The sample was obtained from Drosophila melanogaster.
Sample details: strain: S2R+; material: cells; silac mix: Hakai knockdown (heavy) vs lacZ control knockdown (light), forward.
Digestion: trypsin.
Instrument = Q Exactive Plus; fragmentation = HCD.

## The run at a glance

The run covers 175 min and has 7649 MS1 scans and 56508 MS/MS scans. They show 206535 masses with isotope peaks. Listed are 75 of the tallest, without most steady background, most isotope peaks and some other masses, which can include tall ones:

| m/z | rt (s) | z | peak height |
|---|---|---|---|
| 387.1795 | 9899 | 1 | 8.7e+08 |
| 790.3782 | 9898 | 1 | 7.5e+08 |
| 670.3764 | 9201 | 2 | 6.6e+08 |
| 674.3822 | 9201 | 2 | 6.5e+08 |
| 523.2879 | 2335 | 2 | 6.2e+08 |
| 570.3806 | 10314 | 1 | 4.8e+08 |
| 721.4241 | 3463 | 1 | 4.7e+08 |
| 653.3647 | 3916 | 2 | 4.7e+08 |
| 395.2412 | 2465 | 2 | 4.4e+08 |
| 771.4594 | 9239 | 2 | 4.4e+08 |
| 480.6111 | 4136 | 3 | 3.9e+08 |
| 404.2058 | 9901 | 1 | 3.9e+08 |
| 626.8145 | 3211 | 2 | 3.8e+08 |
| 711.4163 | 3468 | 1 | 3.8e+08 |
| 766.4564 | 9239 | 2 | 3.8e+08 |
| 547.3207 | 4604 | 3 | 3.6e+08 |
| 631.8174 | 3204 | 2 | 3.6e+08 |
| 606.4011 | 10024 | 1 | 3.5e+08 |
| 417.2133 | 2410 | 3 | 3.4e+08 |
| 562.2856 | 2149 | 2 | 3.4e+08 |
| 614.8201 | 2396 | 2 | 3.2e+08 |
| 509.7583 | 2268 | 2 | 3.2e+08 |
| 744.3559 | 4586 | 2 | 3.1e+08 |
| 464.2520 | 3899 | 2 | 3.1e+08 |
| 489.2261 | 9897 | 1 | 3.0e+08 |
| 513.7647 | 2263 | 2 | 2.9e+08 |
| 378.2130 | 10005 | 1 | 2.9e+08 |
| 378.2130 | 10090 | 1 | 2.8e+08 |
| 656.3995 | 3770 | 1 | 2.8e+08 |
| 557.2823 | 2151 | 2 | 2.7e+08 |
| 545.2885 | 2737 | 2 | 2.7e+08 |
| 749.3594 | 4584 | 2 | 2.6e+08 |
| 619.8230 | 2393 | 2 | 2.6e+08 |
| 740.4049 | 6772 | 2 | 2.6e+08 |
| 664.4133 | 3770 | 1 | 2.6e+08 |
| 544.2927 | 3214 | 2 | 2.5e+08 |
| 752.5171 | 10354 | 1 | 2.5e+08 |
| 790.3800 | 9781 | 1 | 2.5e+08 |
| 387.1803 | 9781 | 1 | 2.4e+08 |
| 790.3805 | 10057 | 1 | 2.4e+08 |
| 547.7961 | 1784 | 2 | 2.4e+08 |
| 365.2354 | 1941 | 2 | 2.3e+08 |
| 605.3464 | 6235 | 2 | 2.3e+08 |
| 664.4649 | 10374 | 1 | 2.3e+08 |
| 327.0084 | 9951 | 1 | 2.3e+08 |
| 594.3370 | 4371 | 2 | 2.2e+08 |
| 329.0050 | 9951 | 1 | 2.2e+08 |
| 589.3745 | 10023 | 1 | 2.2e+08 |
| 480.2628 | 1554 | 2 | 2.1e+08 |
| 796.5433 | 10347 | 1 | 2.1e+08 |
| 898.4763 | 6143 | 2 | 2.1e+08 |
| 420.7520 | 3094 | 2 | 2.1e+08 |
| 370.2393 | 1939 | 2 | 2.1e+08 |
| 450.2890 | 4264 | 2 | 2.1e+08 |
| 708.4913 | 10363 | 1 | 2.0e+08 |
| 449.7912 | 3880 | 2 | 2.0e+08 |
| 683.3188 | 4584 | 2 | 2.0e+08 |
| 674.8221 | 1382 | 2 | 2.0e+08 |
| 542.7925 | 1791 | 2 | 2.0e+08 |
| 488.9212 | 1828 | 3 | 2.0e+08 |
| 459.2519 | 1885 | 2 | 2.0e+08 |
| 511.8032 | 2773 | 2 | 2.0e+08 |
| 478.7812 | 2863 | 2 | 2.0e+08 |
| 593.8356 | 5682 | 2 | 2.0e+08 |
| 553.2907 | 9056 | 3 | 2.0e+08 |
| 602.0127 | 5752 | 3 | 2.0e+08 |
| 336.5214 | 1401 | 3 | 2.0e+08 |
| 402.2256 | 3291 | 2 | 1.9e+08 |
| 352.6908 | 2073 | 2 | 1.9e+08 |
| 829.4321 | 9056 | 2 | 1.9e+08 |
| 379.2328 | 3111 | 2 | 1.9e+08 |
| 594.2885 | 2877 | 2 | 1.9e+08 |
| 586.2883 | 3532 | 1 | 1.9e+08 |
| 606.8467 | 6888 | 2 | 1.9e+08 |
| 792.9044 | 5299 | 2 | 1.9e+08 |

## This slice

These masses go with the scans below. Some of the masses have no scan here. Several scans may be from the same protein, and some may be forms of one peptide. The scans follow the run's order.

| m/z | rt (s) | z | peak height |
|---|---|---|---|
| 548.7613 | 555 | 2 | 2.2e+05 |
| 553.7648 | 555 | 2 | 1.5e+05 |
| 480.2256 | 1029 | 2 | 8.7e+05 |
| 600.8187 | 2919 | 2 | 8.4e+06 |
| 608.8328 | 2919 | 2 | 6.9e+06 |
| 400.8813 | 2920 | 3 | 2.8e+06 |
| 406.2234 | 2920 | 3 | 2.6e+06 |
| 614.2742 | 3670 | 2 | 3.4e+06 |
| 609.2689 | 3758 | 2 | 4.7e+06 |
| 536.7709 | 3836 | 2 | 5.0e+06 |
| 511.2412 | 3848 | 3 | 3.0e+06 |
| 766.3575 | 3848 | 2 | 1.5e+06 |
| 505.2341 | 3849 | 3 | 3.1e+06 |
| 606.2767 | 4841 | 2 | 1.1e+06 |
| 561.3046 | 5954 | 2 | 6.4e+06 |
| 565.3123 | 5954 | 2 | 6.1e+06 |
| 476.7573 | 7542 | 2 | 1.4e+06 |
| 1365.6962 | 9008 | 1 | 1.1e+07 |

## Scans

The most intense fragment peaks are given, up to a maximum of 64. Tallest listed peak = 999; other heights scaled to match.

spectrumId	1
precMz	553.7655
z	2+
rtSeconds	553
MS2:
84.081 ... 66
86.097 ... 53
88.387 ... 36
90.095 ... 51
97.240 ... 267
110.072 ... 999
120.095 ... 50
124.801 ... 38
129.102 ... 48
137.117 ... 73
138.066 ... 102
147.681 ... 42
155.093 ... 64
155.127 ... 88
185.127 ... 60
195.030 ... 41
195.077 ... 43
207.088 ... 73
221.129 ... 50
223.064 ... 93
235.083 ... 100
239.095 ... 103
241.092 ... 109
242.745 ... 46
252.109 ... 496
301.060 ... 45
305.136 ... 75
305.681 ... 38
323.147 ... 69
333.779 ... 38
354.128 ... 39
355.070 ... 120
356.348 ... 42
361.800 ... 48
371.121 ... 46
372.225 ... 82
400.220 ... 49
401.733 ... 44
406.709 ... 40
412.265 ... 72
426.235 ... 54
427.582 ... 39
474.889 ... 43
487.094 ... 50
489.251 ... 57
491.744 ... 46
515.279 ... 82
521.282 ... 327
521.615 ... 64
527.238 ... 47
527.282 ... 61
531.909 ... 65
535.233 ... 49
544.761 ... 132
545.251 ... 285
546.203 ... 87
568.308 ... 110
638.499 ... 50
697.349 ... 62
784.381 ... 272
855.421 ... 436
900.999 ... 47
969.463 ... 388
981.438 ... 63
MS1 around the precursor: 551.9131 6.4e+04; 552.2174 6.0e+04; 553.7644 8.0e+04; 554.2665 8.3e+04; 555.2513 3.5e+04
Proposed sequence: HNASEAASPGR(+10) [99%]
Matched peaks: imm H 110.072, b2 252.109, y9 855.421, y10 969.463, p-NH3^2 545.251, y8 784.381, p-H2O^2 544.761, y6 568.308, b2-NH3 235.083, b3-H2O 305.136, b3 323.147, y7 697.349, y1 185.127, y4 426.235

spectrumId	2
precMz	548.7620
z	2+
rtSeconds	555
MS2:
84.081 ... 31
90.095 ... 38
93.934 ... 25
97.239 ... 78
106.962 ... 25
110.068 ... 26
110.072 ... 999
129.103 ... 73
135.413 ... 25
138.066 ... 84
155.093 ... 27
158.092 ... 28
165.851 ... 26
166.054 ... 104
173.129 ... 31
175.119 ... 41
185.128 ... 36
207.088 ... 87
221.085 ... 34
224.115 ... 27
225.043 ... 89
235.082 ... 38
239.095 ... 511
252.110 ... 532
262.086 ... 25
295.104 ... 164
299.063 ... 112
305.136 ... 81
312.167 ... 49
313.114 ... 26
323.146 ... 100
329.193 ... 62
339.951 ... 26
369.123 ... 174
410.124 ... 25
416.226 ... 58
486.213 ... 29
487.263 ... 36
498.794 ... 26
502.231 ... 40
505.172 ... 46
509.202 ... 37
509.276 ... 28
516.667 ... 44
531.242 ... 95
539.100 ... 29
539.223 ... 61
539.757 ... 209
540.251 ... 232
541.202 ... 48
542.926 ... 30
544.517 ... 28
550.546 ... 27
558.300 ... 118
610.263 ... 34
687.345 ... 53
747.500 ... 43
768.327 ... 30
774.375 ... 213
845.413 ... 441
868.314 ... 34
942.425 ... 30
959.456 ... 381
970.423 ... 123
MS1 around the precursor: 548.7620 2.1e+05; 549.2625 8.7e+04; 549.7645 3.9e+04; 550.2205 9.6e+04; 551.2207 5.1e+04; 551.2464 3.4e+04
Relative to scan 1, the neutral mass is about 10.01 Da lighter. The peaks in common include that scan's b2 and b3. Shifted by that mass: that scan's y1 to 175.119, y4 to 416.226, y6 to 558.300, y7 to 687.345, y8 to 774.375.
Proposed sequence: HNASEAASPGR [99%]
Matched peaks: imm H 110.072, b2 252.110, y9 845.413, y10 959.456, p-NH3^2 540.251, y8 774.375, p-H2O^2 539.757, y6 558.300, b3 323.146, b3-H2O 305.136, y3 329.193, b5 539.223, y4 416.226, y7 687.345, y3-NH3 312.167, y1 175.119, b2-NH3 235.082, y5 487.263, b6 610.263, b8 768.327, y10-NH3 942.425, y1-NH3 158.092, a2 224.115

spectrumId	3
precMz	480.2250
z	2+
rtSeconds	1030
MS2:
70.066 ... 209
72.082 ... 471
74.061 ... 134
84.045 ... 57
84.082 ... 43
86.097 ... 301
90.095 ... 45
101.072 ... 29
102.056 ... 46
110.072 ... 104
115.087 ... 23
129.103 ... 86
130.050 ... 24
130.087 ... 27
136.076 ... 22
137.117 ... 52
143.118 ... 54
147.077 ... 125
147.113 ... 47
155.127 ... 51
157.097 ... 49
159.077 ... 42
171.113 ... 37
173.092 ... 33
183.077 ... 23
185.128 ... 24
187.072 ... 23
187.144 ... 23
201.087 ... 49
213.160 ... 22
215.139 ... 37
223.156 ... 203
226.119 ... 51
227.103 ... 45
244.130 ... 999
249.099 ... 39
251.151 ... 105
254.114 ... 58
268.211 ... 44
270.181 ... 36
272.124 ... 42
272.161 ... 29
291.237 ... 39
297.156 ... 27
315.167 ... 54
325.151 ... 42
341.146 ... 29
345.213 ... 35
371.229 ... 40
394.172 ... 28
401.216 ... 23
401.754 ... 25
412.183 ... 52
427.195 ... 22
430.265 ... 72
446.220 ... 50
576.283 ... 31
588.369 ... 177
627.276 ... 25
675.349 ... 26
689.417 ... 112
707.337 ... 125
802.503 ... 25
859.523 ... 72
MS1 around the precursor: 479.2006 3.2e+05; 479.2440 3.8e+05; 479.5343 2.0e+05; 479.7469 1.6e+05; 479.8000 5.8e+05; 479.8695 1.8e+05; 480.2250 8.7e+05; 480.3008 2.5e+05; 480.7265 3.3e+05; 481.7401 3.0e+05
Proposed sequence: EAAASAGSAPQ [99%]
Matched peaks: y2 244.130, imm P 70.066, y1 147.077, b3-H2O 254.114, imm E-H2O 84.045, y3 315.167, b5-H2O 412.183, y2-H2O 226.119, b2 201.087, a1 102.056, y2-NH3 227.103, b3 272.124, b4-H2O 325.151, a2 173.092, imm Q 101.072, y3-H2O 297.156, b8-H2O 627.276, y1-NH3 130.050, b2-H2O 183.077

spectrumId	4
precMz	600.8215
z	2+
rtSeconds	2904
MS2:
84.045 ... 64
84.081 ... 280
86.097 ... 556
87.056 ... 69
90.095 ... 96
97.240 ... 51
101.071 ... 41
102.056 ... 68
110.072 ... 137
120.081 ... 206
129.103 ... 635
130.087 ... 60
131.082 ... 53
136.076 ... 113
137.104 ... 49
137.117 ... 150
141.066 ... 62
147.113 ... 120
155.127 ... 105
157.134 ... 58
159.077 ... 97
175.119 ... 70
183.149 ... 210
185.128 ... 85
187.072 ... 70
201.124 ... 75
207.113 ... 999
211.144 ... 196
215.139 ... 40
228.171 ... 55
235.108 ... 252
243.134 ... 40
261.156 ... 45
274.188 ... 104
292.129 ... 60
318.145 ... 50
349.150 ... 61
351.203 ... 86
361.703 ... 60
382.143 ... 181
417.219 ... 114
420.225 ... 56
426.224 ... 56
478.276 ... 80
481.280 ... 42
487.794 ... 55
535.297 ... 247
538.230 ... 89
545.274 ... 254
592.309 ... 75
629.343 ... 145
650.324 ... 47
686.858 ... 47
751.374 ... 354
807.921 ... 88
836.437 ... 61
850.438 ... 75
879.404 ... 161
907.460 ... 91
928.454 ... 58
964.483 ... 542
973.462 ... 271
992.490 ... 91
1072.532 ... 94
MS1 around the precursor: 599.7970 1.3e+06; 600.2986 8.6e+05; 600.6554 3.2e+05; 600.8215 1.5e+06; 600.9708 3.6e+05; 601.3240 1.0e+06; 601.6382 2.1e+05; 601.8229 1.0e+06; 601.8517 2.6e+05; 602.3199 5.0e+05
Proposed sequence: KVSSGIYDGFK [90%]
Matched peaks: y1-H2O 129.103, imm L/I 86.097, imm K-NH3 84.081, y9 973.462, imm F 120.081, b2-NH3 211.144, y1 147.113, imm Y 136.076, y10 1072.532, b9 907.460, y3 351.203, b8 850.438, p-NH3^2 592.309, y1-NH3 130.087, b2 228.171

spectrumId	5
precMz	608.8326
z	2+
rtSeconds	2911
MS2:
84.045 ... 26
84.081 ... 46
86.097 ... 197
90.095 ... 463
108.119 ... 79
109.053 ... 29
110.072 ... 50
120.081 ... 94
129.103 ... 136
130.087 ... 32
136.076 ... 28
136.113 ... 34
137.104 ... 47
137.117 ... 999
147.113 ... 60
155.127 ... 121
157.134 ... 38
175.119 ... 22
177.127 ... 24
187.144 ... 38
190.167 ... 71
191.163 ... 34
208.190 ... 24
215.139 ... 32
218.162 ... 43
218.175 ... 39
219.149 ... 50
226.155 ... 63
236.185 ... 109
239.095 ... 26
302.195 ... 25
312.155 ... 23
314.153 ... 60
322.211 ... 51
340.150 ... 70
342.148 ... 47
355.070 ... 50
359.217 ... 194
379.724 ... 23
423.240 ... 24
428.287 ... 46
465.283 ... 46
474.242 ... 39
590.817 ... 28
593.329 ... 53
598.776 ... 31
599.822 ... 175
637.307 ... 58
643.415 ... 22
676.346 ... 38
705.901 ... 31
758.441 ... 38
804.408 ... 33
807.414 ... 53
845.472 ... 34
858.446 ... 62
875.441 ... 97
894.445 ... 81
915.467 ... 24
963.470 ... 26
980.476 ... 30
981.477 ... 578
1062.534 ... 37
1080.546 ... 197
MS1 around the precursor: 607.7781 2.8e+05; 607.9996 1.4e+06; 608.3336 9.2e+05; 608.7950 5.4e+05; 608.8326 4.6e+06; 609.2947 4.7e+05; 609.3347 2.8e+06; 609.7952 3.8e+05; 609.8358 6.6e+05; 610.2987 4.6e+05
Proposed sequence: K(+8)VSSGIYDGFK(+8) [99%]
Matched peaks: y1-H2O 137.117, y9 981.477, imm L/I 86.097, y10 1080.546, y3 359.217, p-H2O^2 599.822, y1 155.127, b2 236.185, imm F 120.081, y8 894.445, b8 858.446, y5 637.307, y7 807.414, b2-H2O 218.175, y4 474.242, b10 1062.534, imm Y 136.076, y9-H2O 963.470, y2 302.195, a2 208.190, b9 915.467

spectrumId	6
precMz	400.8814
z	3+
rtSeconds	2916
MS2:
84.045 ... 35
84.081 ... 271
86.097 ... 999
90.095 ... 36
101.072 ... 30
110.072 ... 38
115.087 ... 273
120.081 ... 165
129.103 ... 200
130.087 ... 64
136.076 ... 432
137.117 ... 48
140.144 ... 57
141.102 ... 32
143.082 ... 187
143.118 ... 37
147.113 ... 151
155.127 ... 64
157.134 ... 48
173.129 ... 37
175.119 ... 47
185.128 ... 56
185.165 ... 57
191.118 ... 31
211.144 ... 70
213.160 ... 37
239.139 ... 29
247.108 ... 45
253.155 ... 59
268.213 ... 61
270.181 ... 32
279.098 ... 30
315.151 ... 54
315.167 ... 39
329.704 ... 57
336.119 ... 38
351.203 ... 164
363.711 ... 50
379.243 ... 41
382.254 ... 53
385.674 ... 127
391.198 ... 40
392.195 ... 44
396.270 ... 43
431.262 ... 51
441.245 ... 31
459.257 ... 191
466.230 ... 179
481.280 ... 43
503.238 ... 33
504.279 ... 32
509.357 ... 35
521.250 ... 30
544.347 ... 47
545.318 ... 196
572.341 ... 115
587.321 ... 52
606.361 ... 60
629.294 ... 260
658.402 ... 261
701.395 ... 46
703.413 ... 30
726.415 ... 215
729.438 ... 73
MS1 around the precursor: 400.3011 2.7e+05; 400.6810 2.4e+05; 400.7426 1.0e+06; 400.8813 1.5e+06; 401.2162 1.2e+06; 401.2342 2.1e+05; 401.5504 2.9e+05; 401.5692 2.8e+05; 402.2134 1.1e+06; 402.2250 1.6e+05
Proposed sequence: KVSSGIYDGFK [99%]
Matched peaks: imm L/I 86.097, imm Y 136.076, imm K-NH3 84.081, y5 629.294, y1-H2O 129.103, b5 459.257, y4 466.230, imm F 120.081, y3 351.203, y1 147.113, b6 572.341, b2-NH3 211.144, y1-NH3 130.087, y5^2 315.151, a5 431.262, a6 544.347, y7-H2O^2 391.198, internal YDG 336.119, b5-H2O 441.245, internal YD 279.098

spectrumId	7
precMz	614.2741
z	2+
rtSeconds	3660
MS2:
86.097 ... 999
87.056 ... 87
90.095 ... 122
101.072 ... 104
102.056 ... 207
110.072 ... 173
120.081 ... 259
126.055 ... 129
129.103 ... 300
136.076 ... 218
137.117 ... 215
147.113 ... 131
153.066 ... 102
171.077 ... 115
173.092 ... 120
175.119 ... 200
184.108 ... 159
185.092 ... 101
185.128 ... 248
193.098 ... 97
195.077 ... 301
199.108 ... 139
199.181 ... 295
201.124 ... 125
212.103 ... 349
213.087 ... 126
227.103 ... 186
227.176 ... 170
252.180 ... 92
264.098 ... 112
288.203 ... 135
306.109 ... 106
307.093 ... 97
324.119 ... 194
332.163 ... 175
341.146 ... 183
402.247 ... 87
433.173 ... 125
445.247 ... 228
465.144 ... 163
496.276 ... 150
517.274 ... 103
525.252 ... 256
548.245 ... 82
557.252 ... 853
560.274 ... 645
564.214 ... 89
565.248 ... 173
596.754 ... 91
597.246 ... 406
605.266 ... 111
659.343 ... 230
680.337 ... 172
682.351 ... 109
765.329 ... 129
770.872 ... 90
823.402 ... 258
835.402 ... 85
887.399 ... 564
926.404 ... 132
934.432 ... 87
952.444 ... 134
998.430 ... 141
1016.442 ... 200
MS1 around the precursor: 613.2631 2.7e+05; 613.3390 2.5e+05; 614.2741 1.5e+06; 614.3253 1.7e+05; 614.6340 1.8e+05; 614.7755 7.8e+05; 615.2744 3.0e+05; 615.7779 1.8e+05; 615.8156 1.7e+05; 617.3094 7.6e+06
Proposed sequence: NPEC(nem)VDIM(ox)R(+10) [99%]
Matched peaks: imm L/I 86.097, y8^2 557.252, y4 560.274, y6 887.399, b2 212.103, b2-NH3 195.077, y6-CH4SO 823.402, y8-CH4SO^2 525.252, y1 185.128, y5 659.343, y3 445.247, imm E 102.056, y7 1016.442, b3-NH3 324.119, internal PE 227.103, b3 341.146, y2 332.163, a2 184.108, y4-CH4SO 496.276, y7-H2O 998.430, internal PE-CO 199.108, y7-CH4SO 952.444, p-H2O^2 605.266, a1 87.056, y8-H2O^2 548.245

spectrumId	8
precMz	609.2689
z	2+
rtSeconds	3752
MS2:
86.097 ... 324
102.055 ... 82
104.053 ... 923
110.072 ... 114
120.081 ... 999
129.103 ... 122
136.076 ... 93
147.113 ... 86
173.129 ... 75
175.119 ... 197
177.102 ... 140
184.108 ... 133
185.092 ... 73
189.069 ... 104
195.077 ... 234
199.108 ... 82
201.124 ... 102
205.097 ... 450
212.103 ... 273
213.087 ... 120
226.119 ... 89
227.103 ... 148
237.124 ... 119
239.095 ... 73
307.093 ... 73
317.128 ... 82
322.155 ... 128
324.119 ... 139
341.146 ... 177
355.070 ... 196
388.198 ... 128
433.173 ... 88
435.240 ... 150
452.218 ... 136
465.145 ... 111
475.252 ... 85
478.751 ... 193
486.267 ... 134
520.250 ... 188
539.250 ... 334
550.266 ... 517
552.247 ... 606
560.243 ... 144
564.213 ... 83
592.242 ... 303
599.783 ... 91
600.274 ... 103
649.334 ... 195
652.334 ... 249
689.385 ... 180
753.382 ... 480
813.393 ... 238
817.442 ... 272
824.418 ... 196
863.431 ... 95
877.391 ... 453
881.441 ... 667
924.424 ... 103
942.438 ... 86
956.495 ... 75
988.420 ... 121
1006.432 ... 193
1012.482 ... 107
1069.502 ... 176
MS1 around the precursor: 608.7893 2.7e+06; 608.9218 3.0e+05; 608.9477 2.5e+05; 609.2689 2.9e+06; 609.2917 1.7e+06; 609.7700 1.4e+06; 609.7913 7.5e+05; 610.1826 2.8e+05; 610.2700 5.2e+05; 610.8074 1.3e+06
Compared with scan 7, the neutral mass is about 10.01 Da lighter. Recurring here: that scan's b2 and b3. Moved by the same mass: that scan's y1 to 175.119, y2 to 322.155, y3 to 435.240, y4 to 550.266, y5 to 649.334.
Proposed sequence: NPEC(nem)VDIM(ox)R [99%]
Matched peaks: imm M 104.053, y8^2 552.247, y4 550.266, y6 877.391, imm L/I 86.097, b2 212.103, y6-CH4SO 813.393, b2-NH3 195.077, y1 175.119, y5 649.334, y7 1006.432, y8-CH4SO^2 520.250, b3 341.146, y3 435.240, b3-NH3 324.119, y4-CH4SO 486.267, a2 184.108, y2 322.155, y7-H2O 988.420, y7-CH4SO 942.438, imm E 102.055
Probably co-isolated: FGMGATLSGTM(ox)K, 2+, precursor 608.79. Ions: y1 147.113, b2 205.097, y4 452.218, y5 539.250, y6 652.334, y7 753.382, y8 824.418, y9 881.441, y10 1012.482, y11 1069.502

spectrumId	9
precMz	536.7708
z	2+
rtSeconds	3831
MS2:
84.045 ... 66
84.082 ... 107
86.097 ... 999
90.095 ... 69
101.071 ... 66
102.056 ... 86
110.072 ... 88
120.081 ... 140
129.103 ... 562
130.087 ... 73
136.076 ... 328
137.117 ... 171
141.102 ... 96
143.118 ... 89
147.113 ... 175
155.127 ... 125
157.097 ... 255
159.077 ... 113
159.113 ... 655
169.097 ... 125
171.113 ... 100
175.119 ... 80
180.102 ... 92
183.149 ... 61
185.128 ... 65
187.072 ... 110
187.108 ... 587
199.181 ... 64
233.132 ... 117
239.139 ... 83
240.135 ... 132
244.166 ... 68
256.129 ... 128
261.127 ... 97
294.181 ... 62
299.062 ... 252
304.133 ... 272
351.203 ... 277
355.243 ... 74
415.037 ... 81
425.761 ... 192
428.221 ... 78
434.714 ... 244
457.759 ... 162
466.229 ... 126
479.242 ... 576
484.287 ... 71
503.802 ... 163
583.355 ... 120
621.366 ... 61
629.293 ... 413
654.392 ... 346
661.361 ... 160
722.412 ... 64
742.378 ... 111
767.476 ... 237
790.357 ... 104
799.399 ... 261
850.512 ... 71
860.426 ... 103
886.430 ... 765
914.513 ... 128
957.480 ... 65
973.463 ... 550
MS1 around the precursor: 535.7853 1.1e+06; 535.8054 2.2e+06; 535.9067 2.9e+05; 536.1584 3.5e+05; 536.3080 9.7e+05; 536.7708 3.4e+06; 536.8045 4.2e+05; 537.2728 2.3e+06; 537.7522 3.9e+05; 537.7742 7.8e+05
Relative to scan 6, the neutral mass is about 128.10 Da lighter. The peaks in common include that scan's y1, y3, y4 and y5.
Proposed sequence: VSSGIYDGFK [99%]
Matched peaks: imm L/I 86.097, y8 886.430, a2 159.113, b2 187.108, y1-H2O 129.103, y9 973.463, y5 629.293, imm Y 136.076, y3 351.203, y7 799.399, y8-H2O^2 434.714, y1 147.113, imm F 120.081, b3-H2O 256.129, y4 466.229, b2-H2O 169.097, y6 742.378, imm K-NH3 84.082, internal GI 171.113, internal GI-CO 143.118, y1-NH3 130.087, y2 294.181

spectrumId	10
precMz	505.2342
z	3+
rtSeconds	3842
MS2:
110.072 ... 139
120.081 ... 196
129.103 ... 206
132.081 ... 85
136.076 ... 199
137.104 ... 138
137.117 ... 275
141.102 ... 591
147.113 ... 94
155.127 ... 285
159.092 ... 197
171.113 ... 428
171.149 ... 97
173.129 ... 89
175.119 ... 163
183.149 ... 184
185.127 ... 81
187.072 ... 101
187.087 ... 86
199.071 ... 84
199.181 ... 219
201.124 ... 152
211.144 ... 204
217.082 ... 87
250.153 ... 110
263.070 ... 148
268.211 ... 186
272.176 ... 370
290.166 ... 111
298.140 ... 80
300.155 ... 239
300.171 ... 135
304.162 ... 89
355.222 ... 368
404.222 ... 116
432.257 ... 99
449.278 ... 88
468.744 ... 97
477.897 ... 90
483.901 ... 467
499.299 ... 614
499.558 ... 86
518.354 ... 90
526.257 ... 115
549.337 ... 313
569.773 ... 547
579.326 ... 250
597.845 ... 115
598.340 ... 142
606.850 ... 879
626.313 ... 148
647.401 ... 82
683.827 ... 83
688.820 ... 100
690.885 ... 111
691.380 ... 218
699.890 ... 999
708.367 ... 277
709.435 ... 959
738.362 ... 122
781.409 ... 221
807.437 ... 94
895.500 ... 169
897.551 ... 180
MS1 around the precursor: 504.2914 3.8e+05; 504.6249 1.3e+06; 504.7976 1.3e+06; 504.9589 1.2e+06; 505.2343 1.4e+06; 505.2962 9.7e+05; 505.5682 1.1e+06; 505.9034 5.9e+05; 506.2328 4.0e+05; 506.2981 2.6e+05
Proposed sequence: M(ox)DLSDEVEFKER [99%]
Matched peaks: y9^2 569.773, p-CH4SO^3 483.901, y5 708.367, y4 579.326, imm F 120.081, y1 175.119, y10^2 626.313, b2 263.070, y6^2 404.222, y8^2 526.257, y4^2 290.166, y3 432.257, y7^2 468.744, y6 807.437, y2 304.162, p-NH3^3 499.558, b2-CH4SO 199.071, y11^2 683.827

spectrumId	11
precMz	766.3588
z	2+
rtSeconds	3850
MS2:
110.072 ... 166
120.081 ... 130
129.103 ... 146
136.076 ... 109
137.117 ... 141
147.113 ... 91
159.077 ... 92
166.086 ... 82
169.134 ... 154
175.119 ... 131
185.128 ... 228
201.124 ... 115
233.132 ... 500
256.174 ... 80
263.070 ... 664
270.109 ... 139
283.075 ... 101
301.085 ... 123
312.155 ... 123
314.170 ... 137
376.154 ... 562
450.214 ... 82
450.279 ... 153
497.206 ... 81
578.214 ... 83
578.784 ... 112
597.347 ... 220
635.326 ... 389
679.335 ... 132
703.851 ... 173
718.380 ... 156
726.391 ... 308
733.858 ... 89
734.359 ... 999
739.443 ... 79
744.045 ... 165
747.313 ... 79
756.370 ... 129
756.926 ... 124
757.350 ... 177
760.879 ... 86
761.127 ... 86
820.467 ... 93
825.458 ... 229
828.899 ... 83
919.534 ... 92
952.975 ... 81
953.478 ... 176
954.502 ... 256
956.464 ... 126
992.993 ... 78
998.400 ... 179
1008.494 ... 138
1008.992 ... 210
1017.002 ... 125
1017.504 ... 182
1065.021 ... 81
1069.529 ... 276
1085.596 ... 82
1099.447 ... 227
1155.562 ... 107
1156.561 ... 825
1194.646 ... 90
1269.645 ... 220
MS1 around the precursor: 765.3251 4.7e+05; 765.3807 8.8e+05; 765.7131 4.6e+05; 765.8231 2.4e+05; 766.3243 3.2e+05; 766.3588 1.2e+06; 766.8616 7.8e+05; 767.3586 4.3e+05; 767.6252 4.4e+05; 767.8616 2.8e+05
Relative to scan 10, the neutral mass is about 18.02 Da heavier. The peaks in common include scan 10's b2. Moved by the same mass, divided by the ion's charge: scan 10's y3 to 450.279, y4 to 597.347, y5 to 726.391, y6 to 825.458, y9^2 to 578.784.
Proposed sequence: M(ox)DLSDEVEFK(+8)ER(+10) [99%]
Matched peaks: p-CH4SO^2 734.359, y9 1156.561, b2 263.070, b3 376.154, y10^2 635.326, y5 726.391, y8 1069.529, y7 954.502, y6 825.458, y1 185.128, y10 1269.645, y4 597.347, p-H2O^2 757.350, y3 450.279, y2 314.170, imm F 120.081, b3-CH4SO 312.155, internal LS 201.124, y9^2 578.784, b5 578.214

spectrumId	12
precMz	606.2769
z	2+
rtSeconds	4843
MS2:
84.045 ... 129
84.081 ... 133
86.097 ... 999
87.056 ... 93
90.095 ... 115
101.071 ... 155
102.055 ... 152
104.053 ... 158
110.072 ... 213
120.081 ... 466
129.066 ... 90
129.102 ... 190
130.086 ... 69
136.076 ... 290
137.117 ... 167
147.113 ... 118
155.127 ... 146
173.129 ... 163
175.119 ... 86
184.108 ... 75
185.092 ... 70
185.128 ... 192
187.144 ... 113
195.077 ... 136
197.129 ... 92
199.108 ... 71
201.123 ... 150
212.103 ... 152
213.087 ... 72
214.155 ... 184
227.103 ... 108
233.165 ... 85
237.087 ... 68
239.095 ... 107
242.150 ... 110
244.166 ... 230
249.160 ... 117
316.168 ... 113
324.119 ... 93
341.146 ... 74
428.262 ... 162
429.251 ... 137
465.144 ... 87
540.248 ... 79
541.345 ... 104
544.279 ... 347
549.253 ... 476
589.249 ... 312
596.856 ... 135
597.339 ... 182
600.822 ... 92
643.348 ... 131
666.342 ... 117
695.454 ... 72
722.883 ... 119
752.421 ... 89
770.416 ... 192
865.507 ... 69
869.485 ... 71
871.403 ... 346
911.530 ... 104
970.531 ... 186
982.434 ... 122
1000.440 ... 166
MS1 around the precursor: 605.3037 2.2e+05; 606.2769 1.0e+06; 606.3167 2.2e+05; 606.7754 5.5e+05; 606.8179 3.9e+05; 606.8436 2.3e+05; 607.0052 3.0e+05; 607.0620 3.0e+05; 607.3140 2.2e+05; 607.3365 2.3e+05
Against scan 7, this peptide measures about 15.99 Da lighter. Shared peaks include that scan's b2, b3 and y1. Shifted by that mass: that scan's y2 to 316.168, y3 to 429.251, y4 to 544.279, y5 to 643.348, y6 to 871.403.
Proposed sequence: NPEC(nem)VDIMR(+10) [99%]
Matched peaks: imm L/I 86.097, y8^2 549.253, y4 544.279, y6 871.403, y1 185.128, y7 1000.440, imm M 104.053, imm E 102.055, b2 212.103, y3 429.251, b2-NH3 195.077, y5 643.348, imm E-H2O 84.045, y7-H2O 982.434, y2 316.168, a1 87.056, b3-NH3 324.119, y8-H2O^2 540.248, a2 184.108, b3 341.146

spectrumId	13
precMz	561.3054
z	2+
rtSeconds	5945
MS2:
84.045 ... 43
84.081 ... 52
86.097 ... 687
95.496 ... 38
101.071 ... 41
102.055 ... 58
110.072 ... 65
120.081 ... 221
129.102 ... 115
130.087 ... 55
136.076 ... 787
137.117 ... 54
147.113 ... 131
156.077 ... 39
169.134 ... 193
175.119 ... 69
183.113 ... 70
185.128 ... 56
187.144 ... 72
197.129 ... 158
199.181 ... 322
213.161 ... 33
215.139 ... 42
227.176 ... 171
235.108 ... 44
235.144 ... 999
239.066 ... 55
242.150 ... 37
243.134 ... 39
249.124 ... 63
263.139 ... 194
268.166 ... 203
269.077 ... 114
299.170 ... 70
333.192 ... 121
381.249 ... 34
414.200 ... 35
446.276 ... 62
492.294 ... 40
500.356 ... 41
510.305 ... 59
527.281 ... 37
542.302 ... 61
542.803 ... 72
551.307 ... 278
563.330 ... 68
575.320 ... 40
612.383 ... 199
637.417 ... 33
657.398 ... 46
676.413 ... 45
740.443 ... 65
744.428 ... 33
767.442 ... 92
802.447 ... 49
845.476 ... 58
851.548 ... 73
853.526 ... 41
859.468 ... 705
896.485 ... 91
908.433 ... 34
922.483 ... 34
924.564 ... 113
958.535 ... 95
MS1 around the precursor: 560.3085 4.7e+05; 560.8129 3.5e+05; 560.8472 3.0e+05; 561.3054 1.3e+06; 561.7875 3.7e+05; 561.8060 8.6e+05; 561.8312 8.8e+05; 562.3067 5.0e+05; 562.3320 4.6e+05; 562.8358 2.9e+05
Proposed sequence: YVGNLELWK [99%]
Matched peaks: a2 235.144, imm Y 136.076, y7 859.468, imm L/I 86.097, b2 263.139, y1 147.113, y2 333.192, y1-H2O 129.102, y8 958.535, y3 446.276, internal LELW 542.302, imm E 102.055, y1-NH3 130.087, imm K-NH3 84.081, y6 802.447, imm E-H2O 84.045, internal LE-CO 215.139, y4 575.320, internal LE 243.134, internal GNLE 414.200

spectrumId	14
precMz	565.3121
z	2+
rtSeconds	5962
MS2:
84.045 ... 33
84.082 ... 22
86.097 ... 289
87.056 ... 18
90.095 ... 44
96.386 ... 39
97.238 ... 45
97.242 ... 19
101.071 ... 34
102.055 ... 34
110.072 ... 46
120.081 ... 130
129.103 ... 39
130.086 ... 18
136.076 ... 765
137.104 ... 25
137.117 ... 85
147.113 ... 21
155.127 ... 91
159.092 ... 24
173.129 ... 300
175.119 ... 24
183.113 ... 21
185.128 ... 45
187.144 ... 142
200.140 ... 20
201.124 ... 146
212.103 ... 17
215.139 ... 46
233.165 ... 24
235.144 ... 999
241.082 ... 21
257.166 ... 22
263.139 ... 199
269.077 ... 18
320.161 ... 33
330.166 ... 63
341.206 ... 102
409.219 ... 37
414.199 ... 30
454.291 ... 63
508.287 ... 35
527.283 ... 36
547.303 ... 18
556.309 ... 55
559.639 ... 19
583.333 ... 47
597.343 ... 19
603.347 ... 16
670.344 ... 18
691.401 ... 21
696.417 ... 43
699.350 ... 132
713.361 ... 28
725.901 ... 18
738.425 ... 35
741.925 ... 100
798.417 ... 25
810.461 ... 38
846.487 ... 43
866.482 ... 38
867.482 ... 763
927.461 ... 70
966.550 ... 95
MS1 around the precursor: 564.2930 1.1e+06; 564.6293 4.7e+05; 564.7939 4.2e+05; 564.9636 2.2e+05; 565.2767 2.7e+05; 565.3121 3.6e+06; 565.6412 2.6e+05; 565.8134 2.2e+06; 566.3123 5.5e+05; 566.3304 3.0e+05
Relative to scan 13, the neutral mass is about 8.01 Da heavier. Recurring here: that scan's b2. Shifted by that mass: that scan's y1 to 155.127, y2 to 341.206, y3 to 454.291, y4 to 583.333, y6 to 810.461.
Proposed sequence: YVGNLELWK(+8) [99%]
Matched peaks: a2 235.144, imm Y 136.076, y7 867.482, imm L/I 86.097, b2 263.139, y2 341.206, y8 966.550, y1 155.127, y1-H2O 137.117, y3 454.291, p-H2O^2 556.309, y4 583.333, y5 696.417, y6 810.461, imm E 102.055, imm E-H2O 84.045, b3 320.161, internal GNLE 414.199, imm W 159.092, imm N 87.056

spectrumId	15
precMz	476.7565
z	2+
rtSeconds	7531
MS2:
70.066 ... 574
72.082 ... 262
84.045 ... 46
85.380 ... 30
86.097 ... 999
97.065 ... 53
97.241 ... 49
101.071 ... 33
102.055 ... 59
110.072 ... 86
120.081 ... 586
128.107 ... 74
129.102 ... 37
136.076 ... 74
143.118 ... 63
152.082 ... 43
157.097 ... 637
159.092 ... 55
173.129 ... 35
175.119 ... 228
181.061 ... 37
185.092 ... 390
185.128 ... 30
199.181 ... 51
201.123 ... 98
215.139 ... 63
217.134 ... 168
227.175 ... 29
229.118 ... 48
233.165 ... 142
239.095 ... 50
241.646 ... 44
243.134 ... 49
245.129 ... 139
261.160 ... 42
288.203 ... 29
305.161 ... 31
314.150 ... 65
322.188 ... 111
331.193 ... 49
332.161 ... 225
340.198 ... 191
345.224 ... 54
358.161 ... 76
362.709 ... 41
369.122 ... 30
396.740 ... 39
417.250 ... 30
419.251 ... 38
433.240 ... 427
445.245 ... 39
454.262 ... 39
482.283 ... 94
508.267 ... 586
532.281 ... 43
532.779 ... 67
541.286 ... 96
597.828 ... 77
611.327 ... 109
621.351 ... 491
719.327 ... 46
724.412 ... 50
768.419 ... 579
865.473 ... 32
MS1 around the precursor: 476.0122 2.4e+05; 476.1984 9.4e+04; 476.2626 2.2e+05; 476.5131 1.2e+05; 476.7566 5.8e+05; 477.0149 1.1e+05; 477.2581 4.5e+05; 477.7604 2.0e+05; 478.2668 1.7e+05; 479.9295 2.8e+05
Proposed sequence: SPFLWFR [99%]
Matched peaks: imm L/I 86.097, a2 157.097, imm F 120.081, y3 508.267, y5 768.419, imm P 70.066, y4 621.351, y6^2 433.240, b2 185.092, y1 175.119, b3 332.161, internal PF-CO 217.134, internal FL-CO 233.165, internal PF 245.129, y2 322.188, b3-H2O 314.150, imm W 159.092, internal FL 261.160, b4 445.245, y6 865.473, y2-NH3 305.161, a4 417.250

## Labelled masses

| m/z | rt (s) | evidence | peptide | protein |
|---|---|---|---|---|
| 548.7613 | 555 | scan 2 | HNASEAASPGR | MTPAP |
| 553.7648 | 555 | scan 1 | HNASEAASPGR(+10) | MTPAP |
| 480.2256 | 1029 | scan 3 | EAAASAGSAPQ | Jasper |
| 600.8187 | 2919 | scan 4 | KVSSGIYDGFK | Jasper |
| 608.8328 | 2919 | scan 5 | K(+8)VSSGIYDGFK(+8) | Jasper |
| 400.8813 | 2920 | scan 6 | KVSSGIYDGFK | Jasper |
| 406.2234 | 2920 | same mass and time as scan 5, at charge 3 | K(+8)VSSGIYDGFK(+8) | Jasper |
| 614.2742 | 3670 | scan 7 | NPEC(nem)VDIM(ox)R(+10) | Jasper |
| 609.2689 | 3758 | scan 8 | NPEC(nem)VDIM(ox)R | Jasper |
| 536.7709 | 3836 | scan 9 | VSSGIYDGFK | Jasper |
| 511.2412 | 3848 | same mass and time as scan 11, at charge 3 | M(ox)DLSDEVEFK(+8)ER(+10) | Jasper |
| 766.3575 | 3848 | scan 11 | M(ox)DLSDEVEFK(+8)ER(+10) | Jasper |
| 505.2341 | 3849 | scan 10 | M(ox)DLSDEVEFKER | Jasper |
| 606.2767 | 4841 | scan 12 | NPEC(nem)VDIMR(+10) | Jasper |
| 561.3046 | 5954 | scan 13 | YVGNLELWK | Jasper |
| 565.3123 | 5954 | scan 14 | YVGNLELWK(+8) | Jasper |
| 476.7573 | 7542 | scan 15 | SPFLWFR | MTPAP |
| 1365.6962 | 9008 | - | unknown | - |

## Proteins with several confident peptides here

- Scans 1, 2 and 15: 2 peptides of Poly(A) RNA polymerase, mitochondrial (MTPAP, O46102). These scans cover residues 22-32 and 124-130 of its 612 residues.
- Scans 3, 4, 5, 6, 7, 8, 9, 10, 11, 12, 13 and 14: 6 peptides of JIL-1 anchoring and stabilizing protein, isoform A (Jasper, Q9VAA9). These scans cover residues 364-372, 377-397, 403-413 and 465-475 of its 475 residues.